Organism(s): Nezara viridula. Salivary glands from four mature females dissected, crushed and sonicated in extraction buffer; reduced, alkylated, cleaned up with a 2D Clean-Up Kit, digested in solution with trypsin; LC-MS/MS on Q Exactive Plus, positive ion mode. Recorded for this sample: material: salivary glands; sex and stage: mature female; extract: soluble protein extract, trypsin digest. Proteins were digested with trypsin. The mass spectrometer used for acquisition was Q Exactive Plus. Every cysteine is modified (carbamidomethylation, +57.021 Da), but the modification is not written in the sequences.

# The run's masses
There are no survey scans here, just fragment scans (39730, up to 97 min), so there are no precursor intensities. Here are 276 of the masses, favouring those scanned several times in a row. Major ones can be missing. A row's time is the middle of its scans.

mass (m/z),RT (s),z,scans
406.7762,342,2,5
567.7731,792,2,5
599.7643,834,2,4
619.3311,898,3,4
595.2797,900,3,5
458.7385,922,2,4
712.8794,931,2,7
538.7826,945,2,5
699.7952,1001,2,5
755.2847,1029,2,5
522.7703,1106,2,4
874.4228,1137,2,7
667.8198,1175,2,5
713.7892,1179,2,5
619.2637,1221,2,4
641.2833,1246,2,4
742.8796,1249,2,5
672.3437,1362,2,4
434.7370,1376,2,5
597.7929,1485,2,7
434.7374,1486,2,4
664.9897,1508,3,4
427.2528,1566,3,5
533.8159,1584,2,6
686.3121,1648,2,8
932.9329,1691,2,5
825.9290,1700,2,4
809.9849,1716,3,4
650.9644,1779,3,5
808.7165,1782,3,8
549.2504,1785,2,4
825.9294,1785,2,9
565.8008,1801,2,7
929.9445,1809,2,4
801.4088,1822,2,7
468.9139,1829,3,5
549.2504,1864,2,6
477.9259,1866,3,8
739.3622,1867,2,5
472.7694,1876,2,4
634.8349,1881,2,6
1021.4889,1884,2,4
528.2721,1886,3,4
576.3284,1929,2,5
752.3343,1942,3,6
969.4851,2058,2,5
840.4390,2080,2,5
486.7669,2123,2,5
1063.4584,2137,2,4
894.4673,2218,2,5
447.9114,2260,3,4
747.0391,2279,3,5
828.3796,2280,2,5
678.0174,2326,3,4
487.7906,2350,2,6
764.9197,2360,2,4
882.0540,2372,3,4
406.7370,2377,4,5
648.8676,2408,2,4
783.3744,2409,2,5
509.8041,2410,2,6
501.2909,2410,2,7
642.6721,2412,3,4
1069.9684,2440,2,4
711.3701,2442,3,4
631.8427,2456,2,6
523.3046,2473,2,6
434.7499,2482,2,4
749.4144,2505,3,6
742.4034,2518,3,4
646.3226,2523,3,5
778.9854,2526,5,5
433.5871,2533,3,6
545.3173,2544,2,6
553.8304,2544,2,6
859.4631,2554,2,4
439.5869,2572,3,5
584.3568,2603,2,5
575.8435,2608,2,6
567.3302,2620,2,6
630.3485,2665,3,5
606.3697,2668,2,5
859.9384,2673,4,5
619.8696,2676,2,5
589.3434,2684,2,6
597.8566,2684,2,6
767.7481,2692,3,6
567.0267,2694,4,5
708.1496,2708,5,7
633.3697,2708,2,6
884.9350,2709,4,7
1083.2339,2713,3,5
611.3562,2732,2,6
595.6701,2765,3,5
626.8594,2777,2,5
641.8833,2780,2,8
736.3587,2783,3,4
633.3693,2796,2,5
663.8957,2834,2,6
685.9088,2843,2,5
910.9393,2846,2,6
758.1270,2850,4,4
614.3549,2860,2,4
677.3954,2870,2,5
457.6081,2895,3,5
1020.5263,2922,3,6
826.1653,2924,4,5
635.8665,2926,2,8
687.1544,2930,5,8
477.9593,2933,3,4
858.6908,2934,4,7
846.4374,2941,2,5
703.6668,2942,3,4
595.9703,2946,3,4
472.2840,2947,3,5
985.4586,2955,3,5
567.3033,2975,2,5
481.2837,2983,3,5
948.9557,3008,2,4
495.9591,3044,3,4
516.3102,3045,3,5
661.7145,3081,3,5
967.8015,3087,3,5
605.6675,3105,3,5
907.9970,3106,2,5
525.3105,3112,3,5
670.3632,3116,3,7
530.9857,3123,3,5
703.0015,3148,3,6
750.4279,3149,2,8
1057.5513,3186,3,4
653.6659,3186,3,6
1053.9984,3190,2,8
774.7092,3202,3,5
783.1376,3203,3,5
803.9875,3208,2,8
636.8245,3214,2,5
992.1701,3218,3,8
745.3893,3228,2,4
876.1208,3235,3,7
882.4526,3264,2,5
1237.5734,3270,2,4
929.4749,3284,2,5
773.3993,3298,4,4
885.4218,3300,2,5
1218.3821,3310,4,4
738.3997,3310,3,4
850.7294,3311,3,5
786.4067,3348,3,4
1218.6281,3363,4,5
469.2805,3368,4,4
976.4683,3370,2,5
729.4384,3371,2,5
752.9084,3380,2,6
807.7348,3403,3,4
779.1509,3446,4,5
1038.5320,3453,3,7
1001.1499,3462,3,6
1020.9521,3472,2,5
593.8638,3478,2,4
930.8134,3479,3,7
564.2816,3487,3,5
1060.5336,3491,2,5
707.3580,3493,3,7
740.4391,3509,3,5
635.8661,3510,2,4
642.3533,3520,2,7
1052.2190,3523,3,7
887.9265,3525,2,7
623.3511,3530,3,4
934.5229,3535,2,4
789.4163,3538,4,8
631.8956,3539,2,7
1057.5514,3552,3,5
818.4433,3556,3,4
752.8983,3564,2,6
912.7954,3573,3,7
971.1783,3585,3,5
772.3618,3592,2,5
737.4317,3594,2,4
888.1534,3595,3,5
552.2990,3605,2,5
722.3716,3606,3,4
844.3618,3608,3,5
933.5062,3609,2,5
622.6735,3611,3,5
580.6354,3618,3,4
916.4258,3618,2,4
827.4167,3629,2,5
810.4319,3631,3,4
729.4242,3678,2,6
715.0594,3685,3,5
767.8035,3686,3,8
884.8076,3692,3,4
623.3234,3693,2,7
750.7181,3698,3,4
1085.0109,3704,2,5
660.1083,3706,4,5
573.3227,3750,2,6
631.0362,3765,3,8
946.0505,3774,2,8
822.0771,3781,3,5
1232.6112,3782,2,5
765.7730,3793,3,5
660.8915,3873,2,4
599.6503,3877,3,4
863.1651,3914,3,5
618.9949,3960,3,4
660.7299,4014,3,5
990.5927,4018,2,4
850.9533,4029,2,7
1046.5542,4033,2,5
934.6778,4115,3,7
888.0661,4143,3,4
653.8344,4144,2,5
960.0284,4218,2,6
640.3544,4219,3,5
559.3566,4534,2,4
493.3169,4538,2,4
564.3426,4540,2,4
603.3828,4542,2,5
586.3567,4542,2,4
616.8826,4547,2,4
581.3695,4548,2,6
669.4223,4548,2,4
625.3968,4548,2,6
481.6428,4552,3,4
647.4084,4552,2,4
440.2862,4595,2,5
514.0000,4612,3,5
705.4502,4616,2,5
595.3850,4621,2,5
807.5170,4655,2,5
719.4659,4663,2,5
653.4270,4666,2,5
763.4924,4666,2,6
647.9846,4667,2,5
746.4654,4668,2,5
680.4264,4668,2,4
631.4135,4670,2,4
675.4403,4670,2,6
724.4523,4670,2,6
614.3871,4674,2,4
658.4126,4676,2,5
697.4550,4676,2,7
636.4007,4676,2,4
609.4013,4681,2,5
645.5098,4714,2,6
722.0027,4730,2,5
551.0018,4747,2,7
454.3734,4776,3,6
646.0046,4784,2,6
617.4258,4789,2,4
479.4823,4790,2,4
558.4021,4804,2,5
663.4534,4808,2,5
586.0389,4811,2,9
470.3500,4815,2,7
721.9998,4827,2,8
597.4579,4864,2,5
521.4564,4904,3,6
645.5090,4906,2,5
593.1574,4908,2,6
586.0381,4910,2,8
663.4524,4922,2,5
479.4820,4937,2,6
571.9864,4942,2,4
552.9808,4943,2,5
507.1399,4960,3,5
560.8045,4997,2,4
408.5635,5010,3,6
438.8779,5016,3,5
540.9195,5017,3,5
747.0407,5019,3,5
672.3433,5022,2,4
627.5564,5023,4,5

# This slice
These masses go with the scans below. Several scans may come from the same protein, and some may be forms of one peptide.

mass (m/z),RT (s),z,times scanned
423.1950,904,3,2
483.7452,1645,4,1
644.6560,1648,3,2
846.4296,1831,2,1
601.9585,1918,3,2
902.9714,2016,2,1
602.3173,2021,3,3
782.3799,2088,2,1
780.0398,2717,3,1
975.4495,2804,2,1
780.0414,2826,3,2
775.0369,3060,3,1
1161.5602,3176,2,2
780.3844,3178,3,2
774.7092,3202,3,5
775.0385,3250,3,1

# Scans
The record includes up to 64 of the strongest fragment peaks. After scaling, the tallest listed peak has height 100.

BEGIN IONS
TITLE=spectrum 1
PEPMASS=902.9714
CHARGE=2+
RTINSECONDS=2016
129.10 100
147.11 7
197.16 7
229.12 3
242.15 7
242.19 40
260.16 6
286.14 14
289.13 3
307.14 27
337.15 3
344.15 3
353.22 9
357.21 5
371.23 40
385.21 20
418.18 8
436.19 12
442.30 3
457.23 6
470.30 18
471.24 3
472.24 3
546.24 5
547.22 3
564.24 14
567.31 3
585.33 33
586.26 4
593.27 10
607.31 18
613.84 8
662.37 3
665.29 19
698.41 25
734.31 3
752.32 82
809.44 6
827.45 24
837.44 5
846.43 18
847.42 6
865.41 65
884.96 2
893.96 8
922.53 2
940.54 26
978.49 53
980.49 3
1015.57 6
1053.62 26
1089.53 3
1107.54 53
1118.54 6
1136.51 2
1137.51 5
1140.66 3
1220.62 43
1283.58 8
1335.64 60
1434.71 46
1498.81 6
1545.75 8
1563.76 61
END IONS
Identified fragments:
129.10,y1-H2O
752.32,y6
865.41,y7
1563.76,y13
1335.64,y11
1107.54,y9
978.49,y8
1434.71,y12
1220.62,y10
242.19,b2
371.23,b3
585.33,b5
307.14,y2
940.54,b8
1053.62,b9
698.41,b6
827.45,b7
665.29,y5
846.43,y14^2
470.30,b4
564.24,y4
436.19,y3
353.22,b3-H2O
1545.75,y13-H2O
893.96,parent-H2O^2
418.18,y3-H2O
147.11,y1
1498.81,b13
457.23,EVDL internal
809.44,b7-H2O
546.24,y4-H2O
357.21,KEV internal
472.24,KEVD internal
471.24,DLEI internal
442.30,a4
547.22,y4-NH3
1089.53,y9-H2O
289.13,y2-H2O
567.31,b5-H2O
734.31,y6-H2O
344.15,EVD internal
229.12,EV internal
922.53,b8-H2O
Putative peptide: LKEVDLEIISTQECK
Conf.: 99%
Could also be: none close
Source protein: limulus clotting factor C (NEZAVI_LOCUS14981, A0A9P0MWT7)

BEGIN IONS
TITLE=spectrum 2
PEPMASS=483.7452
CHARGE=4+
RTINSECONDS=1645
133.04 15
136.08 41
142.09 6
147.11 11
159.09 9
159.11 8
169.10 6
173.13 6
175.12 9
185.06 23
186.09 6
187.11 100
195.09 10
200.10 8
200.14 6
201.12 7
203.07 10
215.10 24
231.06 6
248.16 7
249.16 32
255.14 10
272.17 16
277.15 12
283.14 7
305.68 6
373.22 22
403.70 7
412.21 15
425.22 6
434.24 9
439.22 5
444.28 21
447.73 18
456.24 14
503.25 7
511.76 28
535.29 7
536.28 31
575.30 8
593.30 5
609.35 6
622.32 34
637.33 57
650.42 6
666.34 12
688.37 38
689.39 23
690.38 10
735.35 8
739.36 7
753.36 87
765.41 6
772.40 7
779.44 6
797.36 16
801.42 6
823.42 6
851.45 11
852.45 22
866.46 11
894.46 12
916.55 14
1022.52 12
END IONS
Identified fragments:
637.33,y5
136.08,immonium Y
536.28,y4
511.76,b9^2
373.22,y3
447.73,b8^2
797.36,y6
272.17,y2
412.21,b7^2
133.04,immonium C(cam)
894.46,b8
1022.52,b9
866.46,a8
255.14,y2-NH3
159.09,immonium W
175.12,y1
503.25,b9-NH3^2
403.70,b7-NH3^2
823.42,b7
439.22,b8-NH3^2
Putative peptide: KHWSVNAAQICTYTPR
Conf.: 99%
Could also be: none close
Source protein: limulus clotting factor C (NEZAVI_LOCUS14981, A0A9P0MWT7)

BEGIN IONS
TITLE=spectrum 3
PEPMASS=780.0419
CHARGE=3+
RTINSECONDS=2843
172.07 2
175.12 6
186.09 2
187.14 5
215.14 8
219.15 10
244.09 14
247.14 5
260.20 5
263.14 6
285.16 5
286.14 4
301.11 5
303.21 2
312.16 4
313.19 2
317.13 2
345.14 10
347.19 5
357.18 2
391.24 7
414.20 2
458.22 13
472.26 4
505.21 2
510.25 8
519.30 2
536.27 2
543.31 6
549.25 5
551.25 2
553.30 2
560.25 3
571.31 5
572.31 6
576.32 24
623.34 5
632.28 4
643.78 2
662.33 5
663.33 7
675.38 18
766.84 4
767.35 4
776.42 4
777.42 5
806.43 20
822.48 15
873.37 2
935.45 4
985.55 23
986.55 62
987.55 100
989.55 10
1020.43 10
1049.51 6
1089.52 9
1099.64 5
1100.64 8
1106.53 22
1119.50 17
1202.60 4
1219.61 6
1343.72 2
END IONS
Identified fragments:
576.32,y5
1106.53,y10
806.43,y7
675.38,y6
1119.50,b11
219.15,a2
1020.43,b10
1089.52,y10-NH3
391.24,y3
1049.51,y9
1219.61,y11
260.20,y2
301.11,GNE internal
285.16,LGN internal
247.14,b2
1202.60,y11-NH3
632.28,b6
472.26,b5
519.30,y4
414.20,LGNE internal
317.13,GQM internal
Putative peptide: FVGPACM[Oxidation]PSGVLGNEMVGQMLK
Conf.: 99%
Could also be: none close
Source protein: limulus clotting factor C (NEZAVI_LOCUS14981, A0A9P0MWT7)

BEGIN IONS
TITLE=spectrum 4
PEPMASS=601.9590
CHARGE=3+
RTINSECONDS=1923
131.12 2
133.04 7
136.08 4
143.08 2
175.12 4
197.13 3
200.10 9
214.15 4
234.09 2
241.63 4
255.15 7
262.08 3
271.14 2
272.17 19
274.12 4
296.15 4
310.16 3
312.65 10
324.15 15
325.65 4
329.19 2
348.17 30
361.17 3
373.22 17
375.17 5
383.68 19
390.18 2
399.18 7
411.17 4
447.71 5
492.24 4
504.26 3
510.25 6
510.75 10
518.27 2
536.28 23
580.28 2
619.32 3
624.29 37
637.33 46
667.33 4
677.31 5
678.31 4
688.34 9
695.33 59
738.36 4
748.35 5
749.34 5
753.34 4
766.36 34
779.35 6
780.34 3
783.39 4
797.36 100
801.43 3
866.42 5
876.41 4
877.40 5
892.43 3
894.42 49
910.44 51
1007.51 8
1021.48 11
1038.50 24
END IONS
Compared with scan 2, the neutral mass is about 128.10 Da lighter. The peaks in common include scan 2's y1, y2, y3, y4, y5 and y6. Shifted by that mass, divided by the ion's charge: that scan's b7 to 695.33 (b6 here), b7^2 to 348.17 (b6^2 here), b8 to 766.36 (b7 here), b8^2 to 383.68 (b7^2 here), b9 to 894.42 (b8 here).
Identified fragments:
797.36,y6
695.33,b6
910.44,y7
894.42,b8
637.33,y5
624.29,b5
766.36,b7
348.17,b6^2
1038.50,y8
536.28,y4
383.68,b7^2
272.17,y2
373.22,y3
324.15,b2
1021.48,y8-NH3
312.65,b5^2
510.75,y8-H2O^2
688.34,y12-H2O^2
200.10,AQ internal
1007.51,b9
255.15,y2-NH3
133.04,immonium C(cam)
399.18,y6^2
510.25,b4
779.35,y6-H2O
749.34,b7-NH3
866.42,a8
677.31,b6-H2O
877.40,b8-NH3
447.71,b8^2
748.35,b7-H2O
375.17,b7-NH3^2
492.24,b4-H2O
296.15,a2
175.12,y1
876.41,b8-H2O
738.36,a7
667.33,a6
274.12,IC internal
136.08,immonium Y
411.17,b3
262.08,CT internal
504.26,b9^2
619.32,y5-H2O
310.16,y5-H2O^2
892.43,y7-H2O
143.08,AA internal
390.18,y6-H2O^2
234.09,CT-CO internal
271.14,AAQ internal
518.27,y4-H2O
Putative peptide: HWSVNAAQICTYTPR
Conf.: 99%
Could also be: none close
Source protein: limulus clotting factor C (NEZAVI_LOCUS14981, A0A9P0MWT7)

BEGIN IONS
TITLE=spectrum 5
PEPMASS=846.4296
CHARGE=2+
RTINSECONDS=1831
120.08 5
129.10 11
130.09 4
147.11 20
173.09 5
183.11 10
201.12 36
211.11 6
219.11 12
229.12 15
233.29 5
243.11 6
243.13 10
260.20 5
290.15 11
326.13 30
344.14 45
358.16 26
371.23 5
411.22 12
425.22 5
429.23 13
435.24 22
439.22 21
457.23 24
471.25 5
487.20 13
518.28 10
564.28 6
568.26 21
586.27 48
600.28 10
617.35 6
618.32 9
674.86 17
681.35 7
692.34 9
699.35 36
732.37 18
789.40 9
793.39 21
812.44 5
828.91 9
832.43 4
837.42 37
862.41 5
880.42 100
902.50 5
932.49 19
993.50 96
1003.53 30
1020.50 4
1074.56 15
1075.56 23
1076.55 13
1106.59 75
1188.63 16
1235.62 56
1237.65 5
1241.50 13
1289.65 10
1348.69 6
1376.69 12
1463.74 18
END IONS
Identified fragments:
880.42,y7
993.50,y8
1106.59,y9
1235.62,y10
586.27,b5
344.14,b3
837.42,parent-H2O^2
201.12,a2
699.35,b6
326.13,b3-H2O
358.16,DLE internal
457.23,b4
435.24,y3
793.39,y6
439.22,b4-H2O
568.26,b5-H2O
147.11,y1
1463.74,y12
732.37,y12^2
674.86,y11^2
229.12,b2
429.23,a4
129.10,y1-H2O
243.13,LE internal
618.32,y10^2
692.34,y5
211.11,b2-H2O
564.28,y4
862.41,y7-H2O
812.44,b7
471.25,DLEI internal
130.09,y1-NH3
Putative peptide: EVDLEIISTQECKK
Conf.: 99%
Could also be: none close
Source protein: limulus clotting factor C (NEZAVI_LOCUS14981, A0A9P0MWT7)

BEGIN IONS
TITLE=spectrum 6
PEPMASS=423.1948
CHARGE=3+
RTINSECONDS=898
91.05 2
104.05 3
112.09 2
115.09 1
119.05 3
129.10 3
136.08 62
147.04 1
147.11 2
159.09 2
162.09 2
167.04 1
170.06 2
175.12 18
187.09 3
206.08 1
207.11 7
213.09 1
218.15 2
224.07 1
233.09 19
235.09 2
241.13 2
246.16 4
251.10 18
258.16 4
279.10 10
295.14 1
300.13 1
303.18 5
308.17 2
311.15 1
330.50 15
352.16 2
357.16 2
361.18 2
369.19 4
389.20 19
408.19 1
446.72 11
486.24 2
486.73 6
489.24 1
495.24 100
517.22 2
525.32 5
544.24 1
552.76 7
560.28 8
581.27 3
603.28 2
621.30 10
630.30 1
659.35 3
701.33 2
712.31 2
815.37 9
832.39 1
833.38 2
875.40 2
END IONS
Identified fragments:
495.24,y8^2
136.08,immonium Y
389.20,y6^2
175.12,y1
251.10,a2
330.50,y8^3
446.72,y7^2
279.10,b2
621.30,y5
552.76,y9^2
486.73,y8-NH3^2
369.19,PDR internal
875.40,y7-NH3
361.18,y3
112.09,immonium R-NH3
486.24,y8-H2O^2
603.28,y5-H2O
213.09,DP internal
311.15,y5^2
544.24,y9-NH3^2
Putative peptide: YDPDRPYADR
Conf.: 99%
Could also be: none close
Source protein: limulus clotting factor C (NEZAVI_LOCUS14981, A0A9P0MWT7)

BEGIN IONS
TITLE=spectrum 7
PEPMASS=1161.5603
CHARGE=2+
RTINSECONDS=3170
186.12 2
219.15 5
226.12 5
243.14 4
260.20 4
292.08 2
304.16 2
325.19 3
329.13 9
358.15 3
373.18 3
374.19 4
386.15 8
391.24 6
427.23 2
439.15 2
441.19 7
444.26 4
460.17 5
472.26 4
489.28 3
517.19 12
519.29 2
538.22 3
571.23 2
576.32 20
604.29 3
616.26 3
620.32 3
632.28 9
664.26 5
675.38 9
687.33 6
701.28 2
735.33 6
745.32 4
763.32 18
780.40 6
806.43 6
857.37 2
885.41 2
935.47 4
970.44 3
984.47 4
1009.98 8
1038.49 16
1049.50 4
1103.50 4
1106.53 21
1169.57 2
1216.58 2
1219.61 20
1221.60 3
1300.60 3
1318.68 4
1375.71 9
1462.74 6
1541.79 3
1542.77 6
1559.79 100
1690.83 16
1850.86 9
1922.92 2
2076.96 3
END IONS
Compared with scan 3, this peptide measures about 16.00 Da lighter. Shared peaks include that scan's y3, y4, y5, y6, y7, y9, y10 and y11. Moved by the same mass: that scan's b11 to 1103.50.
Identified fragments:
1559.79,y15
1106.53,y10
1219.61,y11
576.32,y5
763.32,b7
1038.49,y20^2
1690.83,y16
329.13,PAC internal
632.28,b6
1850.86,y17
675.38,y6
1375.71,y13
386.15,GPAC internal
1009.98,y19^2
806.43,y7
1462.74,y14
391.24,y3
735.33,a7
780.40,y15^2
1542.77,y15-NH3
226.12,GPA internal
460.17,PACM internal
219.15,a2
1103.50,b11
444.26,a5
1049.50,y9
745.32,b7-H2O
1318.68,y12
260.20,y2
935.47,y8
472.26,b5
1541.79,y15-H2O
604.29,a6
325.19,VGPA internal
304.16,b3
1216.58,b12
292.08,CM internal
519.29,y4
Putative peptide: FVGPACMPSGVLGNEMVGQMLK
Conf.: 99%
Could also be: none close
Source protein: limulus clotting factor C (NEZAVI_LOCUS14981, A0A9P0MWT7)

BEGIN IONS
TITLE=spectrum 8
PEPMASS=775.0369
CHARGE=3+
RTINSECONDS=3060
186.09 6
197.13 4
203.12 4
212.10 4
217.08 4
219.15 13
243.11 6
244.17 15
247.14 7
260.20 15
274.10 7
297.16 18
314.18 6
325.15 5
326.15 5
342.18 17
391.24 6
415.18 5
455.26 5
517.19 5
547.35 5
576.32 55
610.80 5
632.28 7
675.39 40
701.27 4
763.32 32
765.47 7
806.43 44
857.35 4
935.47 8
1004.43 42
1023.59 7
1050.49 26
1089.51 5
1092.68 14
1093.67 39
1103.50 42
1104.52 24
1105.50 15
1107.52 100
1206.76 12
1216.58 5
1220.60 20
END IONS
Compared with scan 7, this peptide measures about 0.98 Da heavier. The peaks in common include scan 7's b11, b12, y2, y3, y5, y6, y7 and y8. Shifted by that mass: scan 7's y9 to 1050.49, y10 to 1107.52, y11 to 1220.60.
Identified fragments:
1107.52,y10
576.32,y5
806.43,y7
1004.43,b10
1103.50,b11
675.39,y6
763.32,b7
1050.49,y9
1220.60,y11
260.20,y2
219.15,a2
935.47,y8
247.14,b2
632.28,b6
186.09,GQ internal
391.24,y3
1216.58,b12
415.18,LGN[Deamidated]E internal
610.80,y11^2
1089.51,y10-H2O
Putative peptide: FVGPACMPSGVLGN[Deamidated]EMVGQMLK
Conf.: 99%
Could also be: none close
Source protein: limulus clotting factor C (NEZAVI_LOCUS14981, A0A9P0MWT7)

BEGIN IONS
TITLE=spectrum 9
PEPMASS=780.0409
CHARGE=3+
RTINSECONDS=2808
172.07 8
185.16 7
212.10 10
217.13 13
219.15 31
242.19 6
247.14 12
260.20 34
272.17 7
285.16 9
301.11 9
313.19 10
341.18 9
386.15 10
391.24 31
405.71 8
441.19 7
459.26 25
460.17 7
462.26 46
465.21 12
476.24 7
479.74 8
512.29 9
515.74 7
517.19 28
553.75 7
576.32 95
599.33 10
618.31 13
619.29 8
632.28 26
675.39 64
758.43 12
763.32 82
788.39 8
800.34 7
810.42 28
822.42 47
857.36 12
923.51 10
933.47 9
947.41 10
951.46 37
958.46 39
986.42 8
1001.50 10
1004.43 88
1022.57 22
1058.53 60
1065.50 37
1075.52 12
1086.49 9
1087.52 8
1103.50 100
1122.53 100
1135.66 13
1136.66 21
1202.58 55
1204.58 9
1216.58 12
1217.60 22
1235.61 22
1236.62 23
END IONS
The same precursor as scan 3. A modification may sit on another residue here, which would move the fragments between the two sites. Recurring here: scan 3's b2, b6, y2, y3, y5 and y6.
Identified fragments:
1122.53,y10
1103.50,b11
576.32,y5
1004.43,b10
763.32,b7
675.39,y6
1058.53,y10-CH4SO
822.42,y7
951.46,y8
1065.50,y9
260.20,y2
391.24,y3
219.15,a2
632.28,b6
1236.62,y11 13C
1235.61,y11
1217.60,y11-H2O
618.31,y11^2
758.43,y7-CH4SO
247.14,b2
1216.58,b12
386.15,GPAC internal
947.41,b9
285.16,LGN internal
341.18,PSGV internal
301.11,GNE internal
788.39,y15^2
172.07,GN internal
1087.52,y21-NH3^2
986.42,b10-H2O
460.17,PACM internal
476.24,y8^2
242.19,y2-H2O
Putative peptide: FVGPACMPSGVLGNEM[Oxidation]VGQMLK
Conf.: 99%
Could also be: none close
Source protein: limulus clotting factor C (NEZAVI_LOCUS14981, A0A9P0MWT7)

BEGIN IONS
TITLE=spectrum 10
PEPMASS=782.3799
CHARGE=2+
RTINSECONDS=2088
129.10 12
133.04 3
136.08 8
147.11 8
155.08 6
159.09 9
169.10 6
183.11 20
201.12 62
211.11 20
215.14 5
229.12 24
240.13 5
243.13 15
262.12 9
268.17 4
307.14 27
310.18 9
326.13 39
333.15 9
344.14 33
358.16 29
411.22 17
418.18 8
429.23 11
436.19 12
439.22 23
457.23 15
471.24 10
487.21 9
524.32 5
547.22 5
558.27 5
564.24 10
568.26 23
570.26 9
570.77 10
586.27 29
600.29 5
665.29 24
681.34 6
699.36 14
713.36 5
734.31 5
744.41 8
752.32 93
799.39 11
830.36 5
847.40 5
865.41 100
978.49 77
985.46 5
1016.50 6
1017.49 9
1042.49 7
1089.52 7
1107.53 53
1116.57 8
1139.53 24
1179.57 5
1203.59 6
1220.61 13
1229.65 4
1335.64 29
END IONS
Relative to scan 5, this peptide measures about 128.10 Da lighter. The peaks in common include that scan's b2, b3, b4, b5, b6 and y1. Shifted by that mass: scan 5's y3 to 307.14 (y2 here), y4 to 436.19 (y3 here), y5 to 564.24 (y4 here), y6 to 665.29 (y5 here), y7 to 752.32 (y6 here).
Identified fragments:
865.41,y7
752.32,y6
978.49,y8
201.12,a2
1107.53,y9
326.13,b3-H2O
344.14,b3
1335.64,y11
358.16,DLE internal
586.27,b5
307.14,y2
665.29,y5
229.12,b2
568.26,b5-H2O
439.22,b4-H2O
211.11,b2-H2O
243.13,LE internal
457.23,b4
699.36,b6
1220.61,y10
436.19,y3
129.10,y1-H2O
429.23,a4
564.24,y4
471.24,DLEI internal
147.11,y1
1089.52,y9-H2O
681.34,b6-H2O
1203.59,y10-NH3
558.27,a5
547.22,y4-NH3
847.40,y7-H2O
734.31,y6-H2O
215.14,LE-CO internal
133.04,immonium C(cam)
Putative peptide: EVDLEIISTQECK
Conf.: 99%
Could also be: none close
Source protein: limulus clotting factor C (NEZAVI_LOCUS14981, A0A9P0MWT7)

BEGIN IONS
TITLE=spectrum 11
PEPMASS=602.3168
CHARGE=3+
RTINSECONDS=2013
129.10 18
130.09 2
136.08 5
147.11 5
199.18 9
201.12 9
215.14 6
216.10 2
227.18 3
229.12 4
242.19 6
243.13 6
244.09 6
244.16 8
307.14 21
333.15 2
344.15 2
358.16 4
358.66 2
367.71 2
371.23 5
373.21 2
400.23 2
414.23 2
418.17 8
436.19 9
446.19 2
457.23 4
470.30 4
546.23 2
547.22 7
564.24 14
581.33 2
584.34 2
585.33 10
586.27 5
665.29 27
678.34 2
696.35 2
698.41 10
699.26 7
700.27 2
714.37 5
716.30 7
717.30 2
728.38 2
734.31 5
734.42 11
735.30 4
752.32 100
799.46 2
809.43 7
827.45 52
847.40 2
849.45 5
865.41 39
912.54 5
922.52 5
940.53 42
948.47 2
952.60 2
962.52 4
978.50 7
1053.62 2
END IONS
Same neutral mass as scan 1, at another charge and at about the same time. Shared peaks include that scan's y1, y2, y3, y4, y5, y6, y7 and y8.
Identified fragments:
752.32,y6
827.45,b7
940.53,b8
865.41,y7
665.29,y5
307.14,y2
129.10,y1-H2O
564.24,y4
585.33,b5
698.41,b6
436.19,y3
201.12,IS internal
199.18,II-CO internal
418.17,y3-H2O
547.22,y4-NH3
809.43,b7-H2O
978.50,y8
242.19,b2
215.14,LE-CO internal
243.13,LE internal
147.11,y1
922.52,b8-H2O
371.23,b3
912.54,a8
734.31,y6-H2O
229.12,EV internal
735.30,y6-NH3
470.30,b4
358.16,DLE internal
457.23,EVDL internal
227.18,II internal
130.09,y1-NH3
546.23,y4-H2O
414.23,b7^2
799.46,a7
446.19,STQE internal
1053.62,b9
344.15,EVD internal
333.15,y5^2
847.40,y7-H2O
Putative peptide: LKEVDLEIISTQECK
Conf.: 99%
Could also be: none close
Source protein: limulus clotting factor C (NEZAVI_LOCUS14981, A0A9P0MWT7)

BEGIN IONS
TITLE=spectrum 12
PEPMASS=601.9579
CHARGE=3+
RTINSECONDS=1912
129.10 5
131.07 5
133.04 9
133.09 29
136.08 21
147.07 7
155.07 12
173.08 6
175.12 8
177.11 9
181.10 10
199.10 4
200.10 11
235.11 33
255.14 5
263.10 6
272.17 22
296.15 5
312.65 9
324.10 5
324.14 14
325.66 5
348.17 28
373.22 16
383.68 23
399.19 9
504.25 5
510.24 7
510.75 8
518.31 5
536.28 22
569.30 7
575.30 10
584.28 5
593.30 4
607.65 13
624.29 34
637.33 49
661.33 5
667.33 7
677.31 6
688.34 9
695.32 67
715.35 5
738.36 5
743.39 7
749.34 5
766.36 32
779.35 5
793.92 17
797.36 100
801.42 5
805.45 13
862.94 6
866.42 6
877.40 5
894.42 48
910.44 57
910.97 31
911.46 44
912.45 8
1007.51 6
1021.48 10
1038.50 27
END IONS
Same precursor as scan 4 and at about the same time. Recurring here: scan 4's y2, y3, y4, y5, y6, y6^2, y7 and y8.
Identified fragments:
797.36,y6
695.32,b6
910.44,y7
637.33,y5
894.42,b8
624.29,b5
766.36,b7
348.17,b6^2
1038.50,y8
383.68,b7^2
536.28,y4
272.17,y2
136.08,immonium Y
373.22,y3
324.14,b2
200.10,AQ internal
1021.48,y8-NH3
133.04,immonium C(cam)
688.34,y12-H2O^2
399.19,y6^2
312.65,b5^2
175.12,y1
510.75,y8-H2O^2
510.24,b4
667.33,a6
677.31,b6-H2O
1007.51,b9
866.42,a8
255.14,y2-NH3
749.34,b7-NH3
584.28,b10^2
877.40,b8-NH3
738.36,a7
296.15,a2
779.35,y6-H2O
504.25,b9^2
Putative peptide: HWSVNAAQICTYTPR
Conf.: 99%
Could also be: none close
Source protein: limulus clotting factor C (NEZAVI_LOCUS14981, A0A9P0MWT7)

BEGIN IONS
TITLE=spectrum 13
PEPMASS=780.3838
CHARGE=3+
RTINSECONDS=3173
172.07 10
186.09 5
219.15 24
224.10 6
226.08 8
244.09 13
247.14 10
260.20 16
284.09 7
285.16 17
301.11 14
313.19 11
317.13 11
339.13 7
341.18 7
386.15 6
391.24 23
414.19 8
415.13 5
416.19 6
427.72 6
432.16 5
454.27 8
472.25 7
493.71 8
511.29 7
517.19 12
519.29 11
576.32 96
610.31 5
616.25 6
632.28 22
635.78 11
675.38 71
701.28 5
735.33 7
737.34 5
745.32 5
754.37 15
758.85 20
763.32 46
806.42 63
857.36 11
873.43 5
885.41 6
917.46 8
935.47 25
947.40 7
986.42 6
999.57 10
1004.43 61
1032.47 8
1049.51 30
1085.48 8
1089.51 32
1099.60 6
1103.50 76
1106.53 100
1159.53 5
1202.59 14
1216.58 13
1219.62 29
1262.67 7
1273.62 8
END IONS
Identified fragments:
1106.53,y10
576.32,y5
675.38,y6
806.42,y7
1089.51,y10-NH3
1049.51,y9
1219.62,y11
935.47,y8
219.15,a2
391.24,y3
632.28,b6
285.16,LGN internal
260.20,y2
1202.59,y11-NH3
301.11,GNE internal
244.09,NE internal
519.29,y4
317.13,GQM internal
247.14,b2
172.07,GN internal
226.08,NE-H2O internal
454.27,PSGVL internal
917.46,y8-H2O
1032.47,y9-NH3
414.19,LGNE internal
341.18,PSGV internal
472.25,b5
511.29,PSGVLG internal
416.19,MVGQ internal
386.15,GPAC internal
432.16,GNEM internal
186.09,GQ internal
610.31,y11^2
Putative peptide: FVGPACM[Oxidation]PSGVLGNEMVGQMLK isolated at M+1
Conf.: 75%
Could also be: FVGPACMP[Oxidation]SGVLGNEMVGQMLK isolated at M+1 (confidence 10%)
Positional isomers that this scan does not fully resolve.
Source protein: limulus clotting factor C (NEZAVI_LOCUS14981, A0A9P0MWT7)

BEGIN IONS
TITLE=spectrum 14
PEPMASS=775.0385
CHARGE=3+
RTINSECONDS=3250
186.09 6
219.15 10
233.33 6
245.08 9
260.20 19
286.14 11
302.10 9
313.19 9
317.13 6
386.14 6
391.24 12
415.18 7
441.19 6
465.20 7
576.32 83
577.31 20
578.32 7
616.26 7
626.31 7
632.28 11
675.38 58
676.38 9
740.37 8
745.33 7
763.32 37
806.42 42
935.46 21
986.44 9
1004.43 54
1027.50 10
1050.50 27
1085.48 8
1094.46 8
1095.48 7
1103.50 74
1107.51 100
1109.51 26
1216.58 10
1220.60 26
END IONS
The same precursor as scan 8, but 3 min later. Recurring here: scan 8's y3, y5, y6, y7, y8, y9, y10 and y11.
Identified fragments:
1107.51,y10
576.32,y5
1103.50,b11
675.38,y6
1004.43,b10
806.42,y7
763.32,b7
1050.50,y9
1220.60,y11
935.46,y8
260.20,y2
391.24,y3
286.14,LGN[Deamidated] internal
632.28,b6
219.15,a2
1216.58,b12
302.10,GN[Deamidated]E internal
245.08,N[Deamidated]E internal
1085.48,b11-H2O
415.18,LGN[Deamidated]E internal
317.13,GQM internal
186.09,GQ internal
Putative peptide: FVGPACMPSGVLGN[Deamidated]EMVGQMLK
Conf.: 99%
Could also be: none close
Source protein: limulus clotting factor C (NEZAVI_LOCUS14981, A0A9P0MWT7)

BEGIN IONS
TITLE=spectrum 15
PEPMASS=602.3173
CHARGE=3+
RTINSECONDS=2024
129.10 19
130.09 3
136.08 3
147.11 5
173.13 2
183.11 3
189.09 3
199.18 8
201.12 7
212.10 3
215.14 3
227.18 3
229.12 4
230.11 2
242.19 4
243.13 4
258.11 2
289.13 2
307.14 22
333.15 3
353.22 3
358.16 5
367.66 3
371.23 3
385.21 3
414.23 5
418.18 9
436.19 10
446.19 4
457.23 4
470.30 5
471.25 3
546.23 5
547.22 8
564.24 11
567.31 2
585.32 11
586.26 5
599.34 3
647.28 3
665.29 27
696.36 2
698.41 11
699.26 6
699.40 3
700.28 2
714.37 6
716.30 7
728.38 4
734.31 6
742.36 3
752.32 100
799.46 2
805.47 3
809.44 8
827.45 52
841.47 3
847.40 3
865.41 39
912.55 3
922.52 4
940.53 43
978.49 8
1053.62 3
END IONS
Same precursor as scan 11 and at about the same time. Recurring here: scan 11's y2, y3, y4, y5, y5^2, y6, y7 and y8.
Identified fragments:
752.32,y6
827.45,b7
940.53,b8
865.41,y7
665.29,y5
307.14,y2
129.10,y1-H2O
564.24,y4
698.41,b6
585.32,b5
436.19,y3
418.18,y3-H2O
547.22,y4-NH3
199.18,II-CO internal
978.49,y8
809.44,b7-H2O
201.12,IS internal
734.31,y6-H2O
414.23,b7^2
147.11,y1
470.30,b4
546.23,y4-H2O
358.16,DLE internal
242.19,b2
243.13,LE internal
922.52,b8-H2O
229.12,EV internal
457.23,EVDL internal
446.19,STQE internal
371.23,b3
367.66,y6-H2O^2
912.55,a8
215.14,LE-CO internal
183.11,IS-H2O internal
227.18,II internal
471.25,DLEI internal
647.28,y5-H2O
130.09,y1-NH3
847.40,y7-H2O
333.15,y5^2
189.09,ST internal
1053.62,b9
353.22,b3-H2O
212.10,TQ-H2O internal
230.11,TQ internal
258.11,QE internal
567.31,b5-H2O
799.46,a7
173.13,IS-CO internal
289.13,y2-H2O
Putative peptide: LKEVDLEIISTQECK
Conf.: 99%
Could also be: none close
Source protein: limulus clotting factor C (NEZAVI_LOCUS14981, A0A9P0MWT7)

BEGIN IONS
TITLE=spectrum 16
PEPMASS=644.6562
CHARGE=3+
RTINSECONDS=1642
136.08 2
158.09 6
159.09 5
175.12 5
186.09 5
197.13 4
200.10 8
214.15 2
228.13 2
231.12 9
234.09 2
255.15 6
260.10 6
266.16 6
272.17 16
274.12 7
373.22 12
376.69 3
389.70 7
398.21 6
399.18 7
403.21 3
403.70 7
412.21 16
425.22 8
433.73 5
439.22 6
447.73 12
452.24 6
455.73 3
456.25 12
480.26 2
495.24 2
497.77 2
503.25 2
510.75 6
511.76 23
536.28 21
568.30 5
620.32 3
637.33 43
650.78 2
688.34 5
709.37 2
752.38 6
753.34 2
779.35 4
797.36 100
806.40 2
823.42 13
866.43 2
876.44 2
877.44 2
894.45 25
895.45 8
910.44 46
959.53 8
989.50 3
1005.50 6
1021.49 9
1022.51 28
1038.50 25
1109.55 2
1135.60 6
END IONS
The same neutral mass as scan 2, at another charge and at about the same time. The peaks in common include scan 2's b9, b9^2, y1, y2, y3, y4, y5 and y6.
Identified fragments:
797.36,y6
910.44,y7
637.33,y5
1022.51,b9
1038.50,y8
894.45,b8
511.76,b9^2
536.28,y4
412.21,b7^2
272.17,y2
823.42,b7
447.73,b8^2
373.22,y3
200.10,AQ internal
403.70,b7-NH3^2
399.18,y6^2
274.12,WS internal
452.24,b3
510.75,y8-H2O^2
439.22,b8-NH3^2
266.16,b2
255.15,y2-NH3
1135.60,b10
158.09,y1-NH3
752.38,b6
159.09,immonium W
186.09,NA internal
175.12,y1
568.30,b10^2
688.34,y12-H2O^2
779.35,y6-H2O
620.32,b5-H2O
403.21,b7-H2O^2
376.69,b6^2
455.73,y7^2
503.25,b9-NH3^2
806.40,b7-NH3
877.44,b8-NH3
876.44,b8-H2O
136.08,immonium Y
1109.55,y9
Putative peptide: KHWSVNAAQICTYTPR
Conf.: 99%
Could also be: none close
Source protein: limulus clotting factor C (NEZAVI_LOCUS14981, A0A9P0MWT7)

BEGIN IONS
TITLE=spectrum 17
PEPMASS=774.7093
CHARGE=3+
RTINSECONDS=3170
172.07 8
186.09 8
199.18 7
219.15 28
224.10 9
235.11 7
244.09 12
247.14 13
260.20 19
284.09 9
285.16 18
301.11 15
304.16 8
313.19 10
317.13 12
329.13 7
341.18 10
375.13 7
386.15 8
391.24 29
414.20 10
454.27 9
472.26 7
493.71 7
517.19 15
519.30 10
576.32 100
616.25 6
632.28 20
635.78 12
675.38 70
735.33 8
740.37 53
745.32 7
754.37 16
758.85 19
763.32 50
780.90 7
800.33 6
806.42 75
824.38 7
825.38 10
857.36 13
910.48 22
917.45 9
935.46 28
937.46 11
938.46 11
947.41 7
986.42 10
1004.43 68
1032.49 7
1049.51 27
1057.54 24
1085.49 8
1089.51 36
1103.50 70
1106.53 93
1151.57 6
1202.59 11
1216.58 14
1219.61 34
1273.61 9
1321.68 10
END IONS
The same neutral mass as scan 7, at another charge and at about the same time. The peaks in common include scan 7's y4, y5, y6, y7, y8, y9, y10 and y11.
Identified fragments:
576.32,y5
1106.53,y10
806.42,y7
675.38,y6
1103.50,b11
1004.43,b10
763.32,b7
1089.51,y10-NH3
1219.61,y11
391.24,y3
219.15,a2
935.46,y8
1049.51,y9
632.28,b6
260.20,y2
285.16,LGN internal
301.11,GNE internal
1216.58,b12
247.14,b2
244.09,NE internal
317.13,GQM internal
1202.59,y11-NH3
341.18,PSGV internal
414.20,LGNE internal
519.30,y4
986.42,b10-H2O
1273.61,b13
454.27,PSGVL internal
917.45,y8-H2O
186.09,GQ internal
172.07,GN internal
386.15,GPAC internal
735.33,a7
1085.49,b11-H2O
304.16,b3
1032.49,y9-NH3
329.13,PAC internal
745.32,b7-H2O
375.13,NEM internal
947.41,b9
Putative peptide: FVGPACMPSGVLGNEMVGQMLK
Conf.: 99%
Could also be: none close
Source protein: limulus clotting factor C (NEZAVI_LOCUS14981, A0A9P0MWT7)

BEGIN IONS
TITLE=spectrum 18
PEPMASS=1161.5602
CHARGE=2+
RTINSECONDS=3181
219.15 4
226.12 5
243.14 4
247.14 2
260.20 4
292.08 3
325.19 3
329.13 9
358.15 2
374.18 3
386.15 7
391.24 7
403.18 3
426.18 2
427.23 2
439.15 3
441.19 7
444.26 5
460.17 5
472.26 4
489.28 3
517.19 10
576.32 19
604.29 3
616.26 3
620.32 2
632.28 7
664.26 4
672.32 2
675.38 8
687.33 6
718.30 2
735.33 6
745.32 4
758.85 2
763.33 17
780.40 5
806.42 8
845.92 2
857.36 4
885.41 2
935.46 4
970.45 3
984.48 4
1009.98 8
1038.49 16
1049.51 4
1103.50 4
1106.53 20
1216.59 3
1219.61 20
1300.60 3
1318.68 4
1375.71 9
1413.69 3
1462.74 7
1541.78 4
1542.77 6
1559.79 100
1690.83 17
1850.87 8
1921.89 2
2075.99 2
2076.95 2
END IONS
The same precursor as scan 7 and at about the same time. Shared peaks include scan 7's y13, y14, y15, y15^2, y16, y17, y19^2 and y20^2.
Identified fragments:
1559.79,y15
1219.61,y11
1106.53,y10
576.32,y5
763.33,b7
1690.83,y16
1038.49,y20^2
1375.71,y13
329.13,PAC internal
675.38,y6
1850.87,y17
1009.98,y19^2
806.42,y7
632.28,b6
386.15,GPAC internal
1462.74,y14
391.24,y3
735.33,a7
1542.77,y15-NH3
226.12,GPA internal
460.17,PACM internal
444.26,a5
780.40,y15^2
219.15,a2
745.32,b7-H2O
472.26,b5
1049.51,y9
1541.78,y15-H2O
1103.50,b11
1318.68,y12
260.20,y2
935.46,y8
604.29,a6
325.19,VGPA internal
1216.59,b12
292.08,CM internal
1921.89,y18
247.14,b2
2075.99,y20
845.92,y16^2
Putative peptide: FVGPACMPSGVLGNEMVGQMLK
Conf.: 99%
Could also be: none close
Source protein: limulus clotting factor C (NEZAVI_LOCUS14981, A0A9P0MWT7)

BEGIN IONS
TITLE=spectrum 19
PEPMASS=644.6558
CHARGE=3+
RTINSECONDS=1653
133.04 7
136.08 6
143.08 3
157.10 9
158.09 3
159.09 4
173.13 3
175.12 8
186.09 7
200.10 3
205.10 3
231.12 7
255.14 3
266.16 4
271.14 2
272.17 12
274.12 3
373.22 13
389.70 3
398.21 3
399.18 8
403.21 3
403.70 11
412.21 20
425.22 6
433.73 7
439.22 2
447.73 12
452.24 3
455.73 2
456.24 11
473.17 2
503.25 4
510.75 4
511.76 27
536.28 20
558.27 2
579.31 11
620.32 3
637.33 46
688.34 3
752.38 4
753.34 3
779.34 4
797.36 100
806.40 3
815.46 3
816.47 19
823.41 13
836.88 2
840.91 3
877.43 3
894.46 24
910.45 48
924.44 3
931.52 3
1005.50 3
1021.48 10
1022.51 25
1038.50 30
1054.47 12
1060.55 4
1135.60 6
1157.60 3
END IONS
The same precursor as scan 16 and at about the same time. The peaks in common include that scan's y3, y4, y5, y6, y6^2, y7, y7^2 and y8.
Identified fragments:
797.36,y6
910.45,y7
637.33,y5
1038.50,y8
511.76,b9^2
1022.51,b9
894.46,b8
412.21,b7^2
536.28,y4
823.41,b7
373.22,y3
447.73,b8^2
272.17,y2
403.70,b7-NH3^2
1021.48,y8-NH3
175.12,y1
399.18,y6^2
186.09,NA internal
133.04,immonium C(cam)
136.08,immonium Y
1135.60,b10
779.34,y6-H2O
752.38,b6
503.25,b9-NH3^2
510.75,y8-H2O^2
159.09,immonium W
266.16,b2
452.24,b3
806.40,b7-NH3
877.43,b8-NH3
200.10,AQ internal
688.34,y12-H2O^2
143.08,AA internal
255.14,y2-NH3
403.21,b7-H2O^2
158.09,y1-NH3
274.12,WS internal
271.14,AAQ internal
455.73,y7^2
Putative peptide: KHWSVNAAQICTYTPR
Conf.: 99%
Could also be: none close
Source protein: limulus clotting factor C (NEZAVI_LOCUS14981, A0A9P0MWT7)

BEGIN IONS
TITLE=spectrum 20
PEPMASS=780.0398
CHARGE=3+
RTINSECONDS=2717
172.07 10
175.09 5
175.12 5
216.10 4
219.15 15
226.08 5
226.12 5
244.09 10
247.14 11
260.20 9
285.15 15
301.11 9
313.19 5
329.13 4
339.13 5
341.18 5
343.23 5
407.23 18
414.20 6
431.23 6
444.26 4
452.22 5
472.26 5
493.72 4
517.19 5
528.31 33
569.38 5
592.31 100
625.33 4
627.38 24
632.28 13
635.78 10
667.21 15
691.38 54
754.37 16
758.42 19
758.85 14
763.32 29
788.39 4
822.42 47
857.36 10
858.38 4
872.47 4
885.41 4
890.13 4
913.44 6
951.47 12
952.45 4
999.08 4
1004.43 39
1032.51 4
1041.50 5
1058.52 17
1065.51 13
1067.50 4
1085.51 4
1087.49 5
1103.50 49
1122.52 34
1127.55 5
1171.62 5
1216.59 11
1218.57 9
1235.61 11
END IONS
The same precursor as scan 9, but 2 min earlier. A modification may sit on another residue here, which would move the fragments between the two sites. The peaks in common include scan 9's b12, y2, y7, y8, y9, y10, y11 and y15^2.
Identified fragments:
592.31,y5
691.38,y6
1103.50,b11
822.42,y7
1004.43,b10
1122.52,y10
528.31,y5-CH4SO
763.32,b7
627.38,y6-CH4SO
758.42,y7-CH4SO
407.23,y3
1058.52,y10-CH4SO
219.15,a2
285.15,LGN internal
1065.51,y9
632.28,b6
951.47,y8
247.14,b2
1235.61,y11
1216.59,b12
244.09,NE internal
172.07,GN internal
1218.57,y11-NH3
301.11,GNE internal
260.20,y2
414.20,LGNE internal
226.08,NE-H2O internal
226.12,GPA internal
472.26,b5
1171.62,y11-CH4SO
343.23,y3-CH4SO
341.18,PSGV internal
444.26,a5
788.39,y15^2
329.13,PAC internal
216.10,NE-CO internal
Putative peptide: FVGPACMPSGVLGNEMVGQM[Oxidation]LK
Conf.: 99%
Could also be: none close
Source protein: limulus clotting factor C (NEZAVI_LOCUS14981, A0A9P0MWT7)

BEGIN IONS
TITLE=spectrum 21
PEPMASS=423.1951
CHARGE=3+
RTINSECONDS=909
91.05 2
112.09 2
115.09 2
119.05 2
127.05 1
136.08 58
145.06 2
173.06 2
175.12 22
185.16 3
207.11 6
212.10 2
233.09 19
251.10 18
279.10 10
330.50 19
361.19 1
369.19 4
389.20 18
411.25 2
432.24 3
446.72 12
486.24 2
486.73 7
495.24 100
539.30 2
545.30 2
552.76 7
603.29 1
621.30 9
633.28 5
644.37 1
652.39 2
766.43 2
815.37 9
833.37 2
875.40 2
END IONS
The same precursor as scan 6 and at about the same time. The peaks in common include scan 6's y1, y3, y5, y6^2, y7^2, y8^2, y8^3 and y9^2.
Identified fragments:
495.24,y8^2
136.08,immonium Y
175.12,y1
330.50,y8^3
251.10,a2
389.20,y6^2
446.72,y7^2
279.10,b2
621.30,y5
486.73,y8-NH3^2
552.76,y9^2
369.19,PDR internal
112.09,immonium R-NH3
486.24,y8-H2O^2
875.40,y7-NH3
603.29,y5-H2O
361.19,y3
Putative peptide: YDPDRPYADR
Conf.: 99%
Could also be: none close
Source protein: limulus clotting factor C (NEZAVI_LOCUS14981, A0A9P0MWT7)

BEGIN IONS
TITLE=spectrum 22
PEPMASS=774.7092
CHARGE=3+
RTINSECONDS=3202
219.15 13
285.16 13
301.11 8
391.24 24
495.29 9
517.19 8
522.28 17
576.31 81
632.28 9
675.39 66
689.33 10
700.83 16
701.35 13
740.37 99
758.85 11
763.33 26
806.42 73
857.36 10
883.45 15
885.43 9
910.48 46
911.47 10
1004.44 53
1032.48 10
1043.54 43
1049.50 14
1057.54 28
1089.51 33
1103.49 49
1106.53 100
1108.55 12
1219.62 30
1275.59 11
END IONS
Same neutral mass as scan 18, in a different charge state and at about the same time. Recurring here: scan 18's b11, y3, y5, y6, y7, y9, y10 and y11.
Identified fragments:
1106.53,y10
576.31,y5
806.42,y7
675.39,y6
1004.44,b10
1103.49,b11
1089.51,y10-NH3
1219.62,y11
763.33,b7
391.24,y3
1049.50,y9
219.15,a2
285.16,LGN internal
1032.48,y9-NH3
632.28,b6
301.11,GNE internal
Putative peptide: FVGPACMPSGVLGNEMVGQMLK
Conf.: 90%
Could also be: none close
Source protein: limulus clotting factor C (NEZAVI_LOCUS14981, A0A9P0MWT7)

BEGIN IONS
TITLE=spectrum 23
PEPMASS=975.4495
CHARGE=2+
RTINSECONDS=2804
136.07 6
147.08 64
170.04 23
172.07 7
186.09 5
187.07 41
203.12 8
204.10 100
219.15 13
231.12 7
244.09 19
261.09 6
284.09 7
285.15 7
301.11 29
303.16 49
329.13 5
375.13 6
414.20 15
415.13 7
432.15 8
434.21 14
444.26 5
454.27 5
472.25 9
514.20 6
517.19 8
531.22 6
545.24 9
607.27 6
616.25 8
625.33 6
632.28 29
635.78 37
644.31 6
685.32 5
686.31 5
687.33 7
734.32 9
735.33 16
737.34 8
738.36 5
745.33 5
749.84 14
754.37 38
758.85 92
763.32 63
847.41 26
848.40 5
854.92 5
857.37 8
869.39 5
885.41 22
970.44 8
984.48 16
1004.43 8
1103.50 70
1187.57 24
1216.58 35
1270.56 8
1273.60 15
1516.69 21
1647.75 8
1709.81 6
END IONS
Compared with scan 22, the neutral mass is about 372.22 Da lighter. The peaks in common include that scan's b6, b7, b10 and b11. Shifted by that mass: scan 22's y5 to 204.10 (y2 here), y6 to 303.16 (y3 here), y7 to 434.21 (y4 here), y10 to 734.32 (y7 here), y11 to 847.41 (y8 here).
Identified fragments:
204.10,y2
1103.50,b11
147.08,y1
763.32,b7
303.16,y3
187.07,y2-NH3
1216.58,b12
632.28,b6
301.11,GNE internal
847.41,y8
1187.57,y12
1516.69,b15
244.09,NE internal
735.33,a7
414.20,LGNE internal
1273.60,b13
434.21,y4
219.15,a2
734.32,y7
545.24,y5-H2O
472.25,b5
432.15,GNEM internal
203.12,MV-CO internal
1004.43,b10
1647.75,b16
172.07,GN internal
285.15,y3-H2O
231.12,MV internal
375.13,NEM internal
261.09,EM internal
329.13,PAC internal
444.26,a5
454.27,PSGVL internal
186.09,y2-H2O
Putative peptide: FVGPACMPSGVLGNEMVGQ
Conf.: 99%
Could also be: none close
Source protein: limulus clotting factor C (NEZAVI_LOCUS14981, A0A9P0MWT7)

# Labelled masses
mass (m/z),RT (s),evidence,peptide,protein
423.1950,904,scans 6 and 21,YDPDRPYADR,limulus clotting factor C (A0A9P0MWT7)
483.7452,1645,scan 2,KHWSVNAAQICTYTPR,limulus clotting factor C (A0A9P0MWT7)
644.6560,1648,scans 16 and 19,KHWSVNAAQICTYTPR,limulus clotting factor C (A0A9P0MWT7)
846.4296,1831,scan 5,EVDLEIISTQECKK,limulus clotting factor C (A0A9P0MWT7)
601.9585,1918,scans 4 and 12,HWSVNAAQICTYTPR,limulus clotting factor C (A0A9P0MWT7)
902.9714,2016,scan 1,LKEVDLEIISTQECK,limulus clotting factor C (A0A9P0MWT7)
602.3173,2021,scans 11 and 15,LKEVDLEIISTQECK,limulus clotting factor C (A0A9P0MWT7)
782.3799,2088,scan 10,EVDLEIISTQECK,limulus clotting factor C (A0A9P0MWT7)
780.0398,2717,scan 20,FVGPACMPSGVLGNEMVGQM[Oxidation]LK,limulus clotting factor C (A0A9P0MWT7)
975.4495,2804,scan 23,FVGPACMPSGVLGNEMVGQ,limulus clotting factor C (A0A9P0MWT7)
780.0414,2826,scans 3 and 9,FVGPACMPSGVLGNEM[Oxidation]VGQMLK,limulus clotting factor C (A0A9P0MWT7)
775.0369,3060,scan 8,FVGPACMPSGVLGN[Deamidated]EMVGQMLK,limulus clotting factor C (A0A9P0MWT7)
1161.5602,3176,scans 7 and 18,FVGPACMPSGVLGNEMVGQMLK,limulus clotting factor C (A0A9P0MWT7)
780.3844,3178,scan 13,FVGPACM[Oxidation]PSGVLGNEMVGQMLK isolated at M+1 (site uncertain),limulus clotting factor C (A0A9P0MWT7)
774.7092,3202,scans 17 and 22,FVGPACMPSGVLGNEMVGQMLK,limulus clotting factor C (A0A9P0MWT7)
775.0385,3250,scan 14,FVGPACMPSGVLGN[Deamidated]EMVGQMLK,limulus clotting factor C (A0A9P0MWT7)

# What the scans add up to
- Scans 1, 2, 3, 4, 5, 6, 7, 8, 9, 10, 11, 12, 13, 14, 15, 16, 17, 18, 19, 20, 21, 22 and 23: 8 peptides of limulus clotting factor C (NEZAVI_LOCUS14981, A0A9P0MWT7). These scans cover residues 136-157, 164-173 and 177-207 of its 277 residues.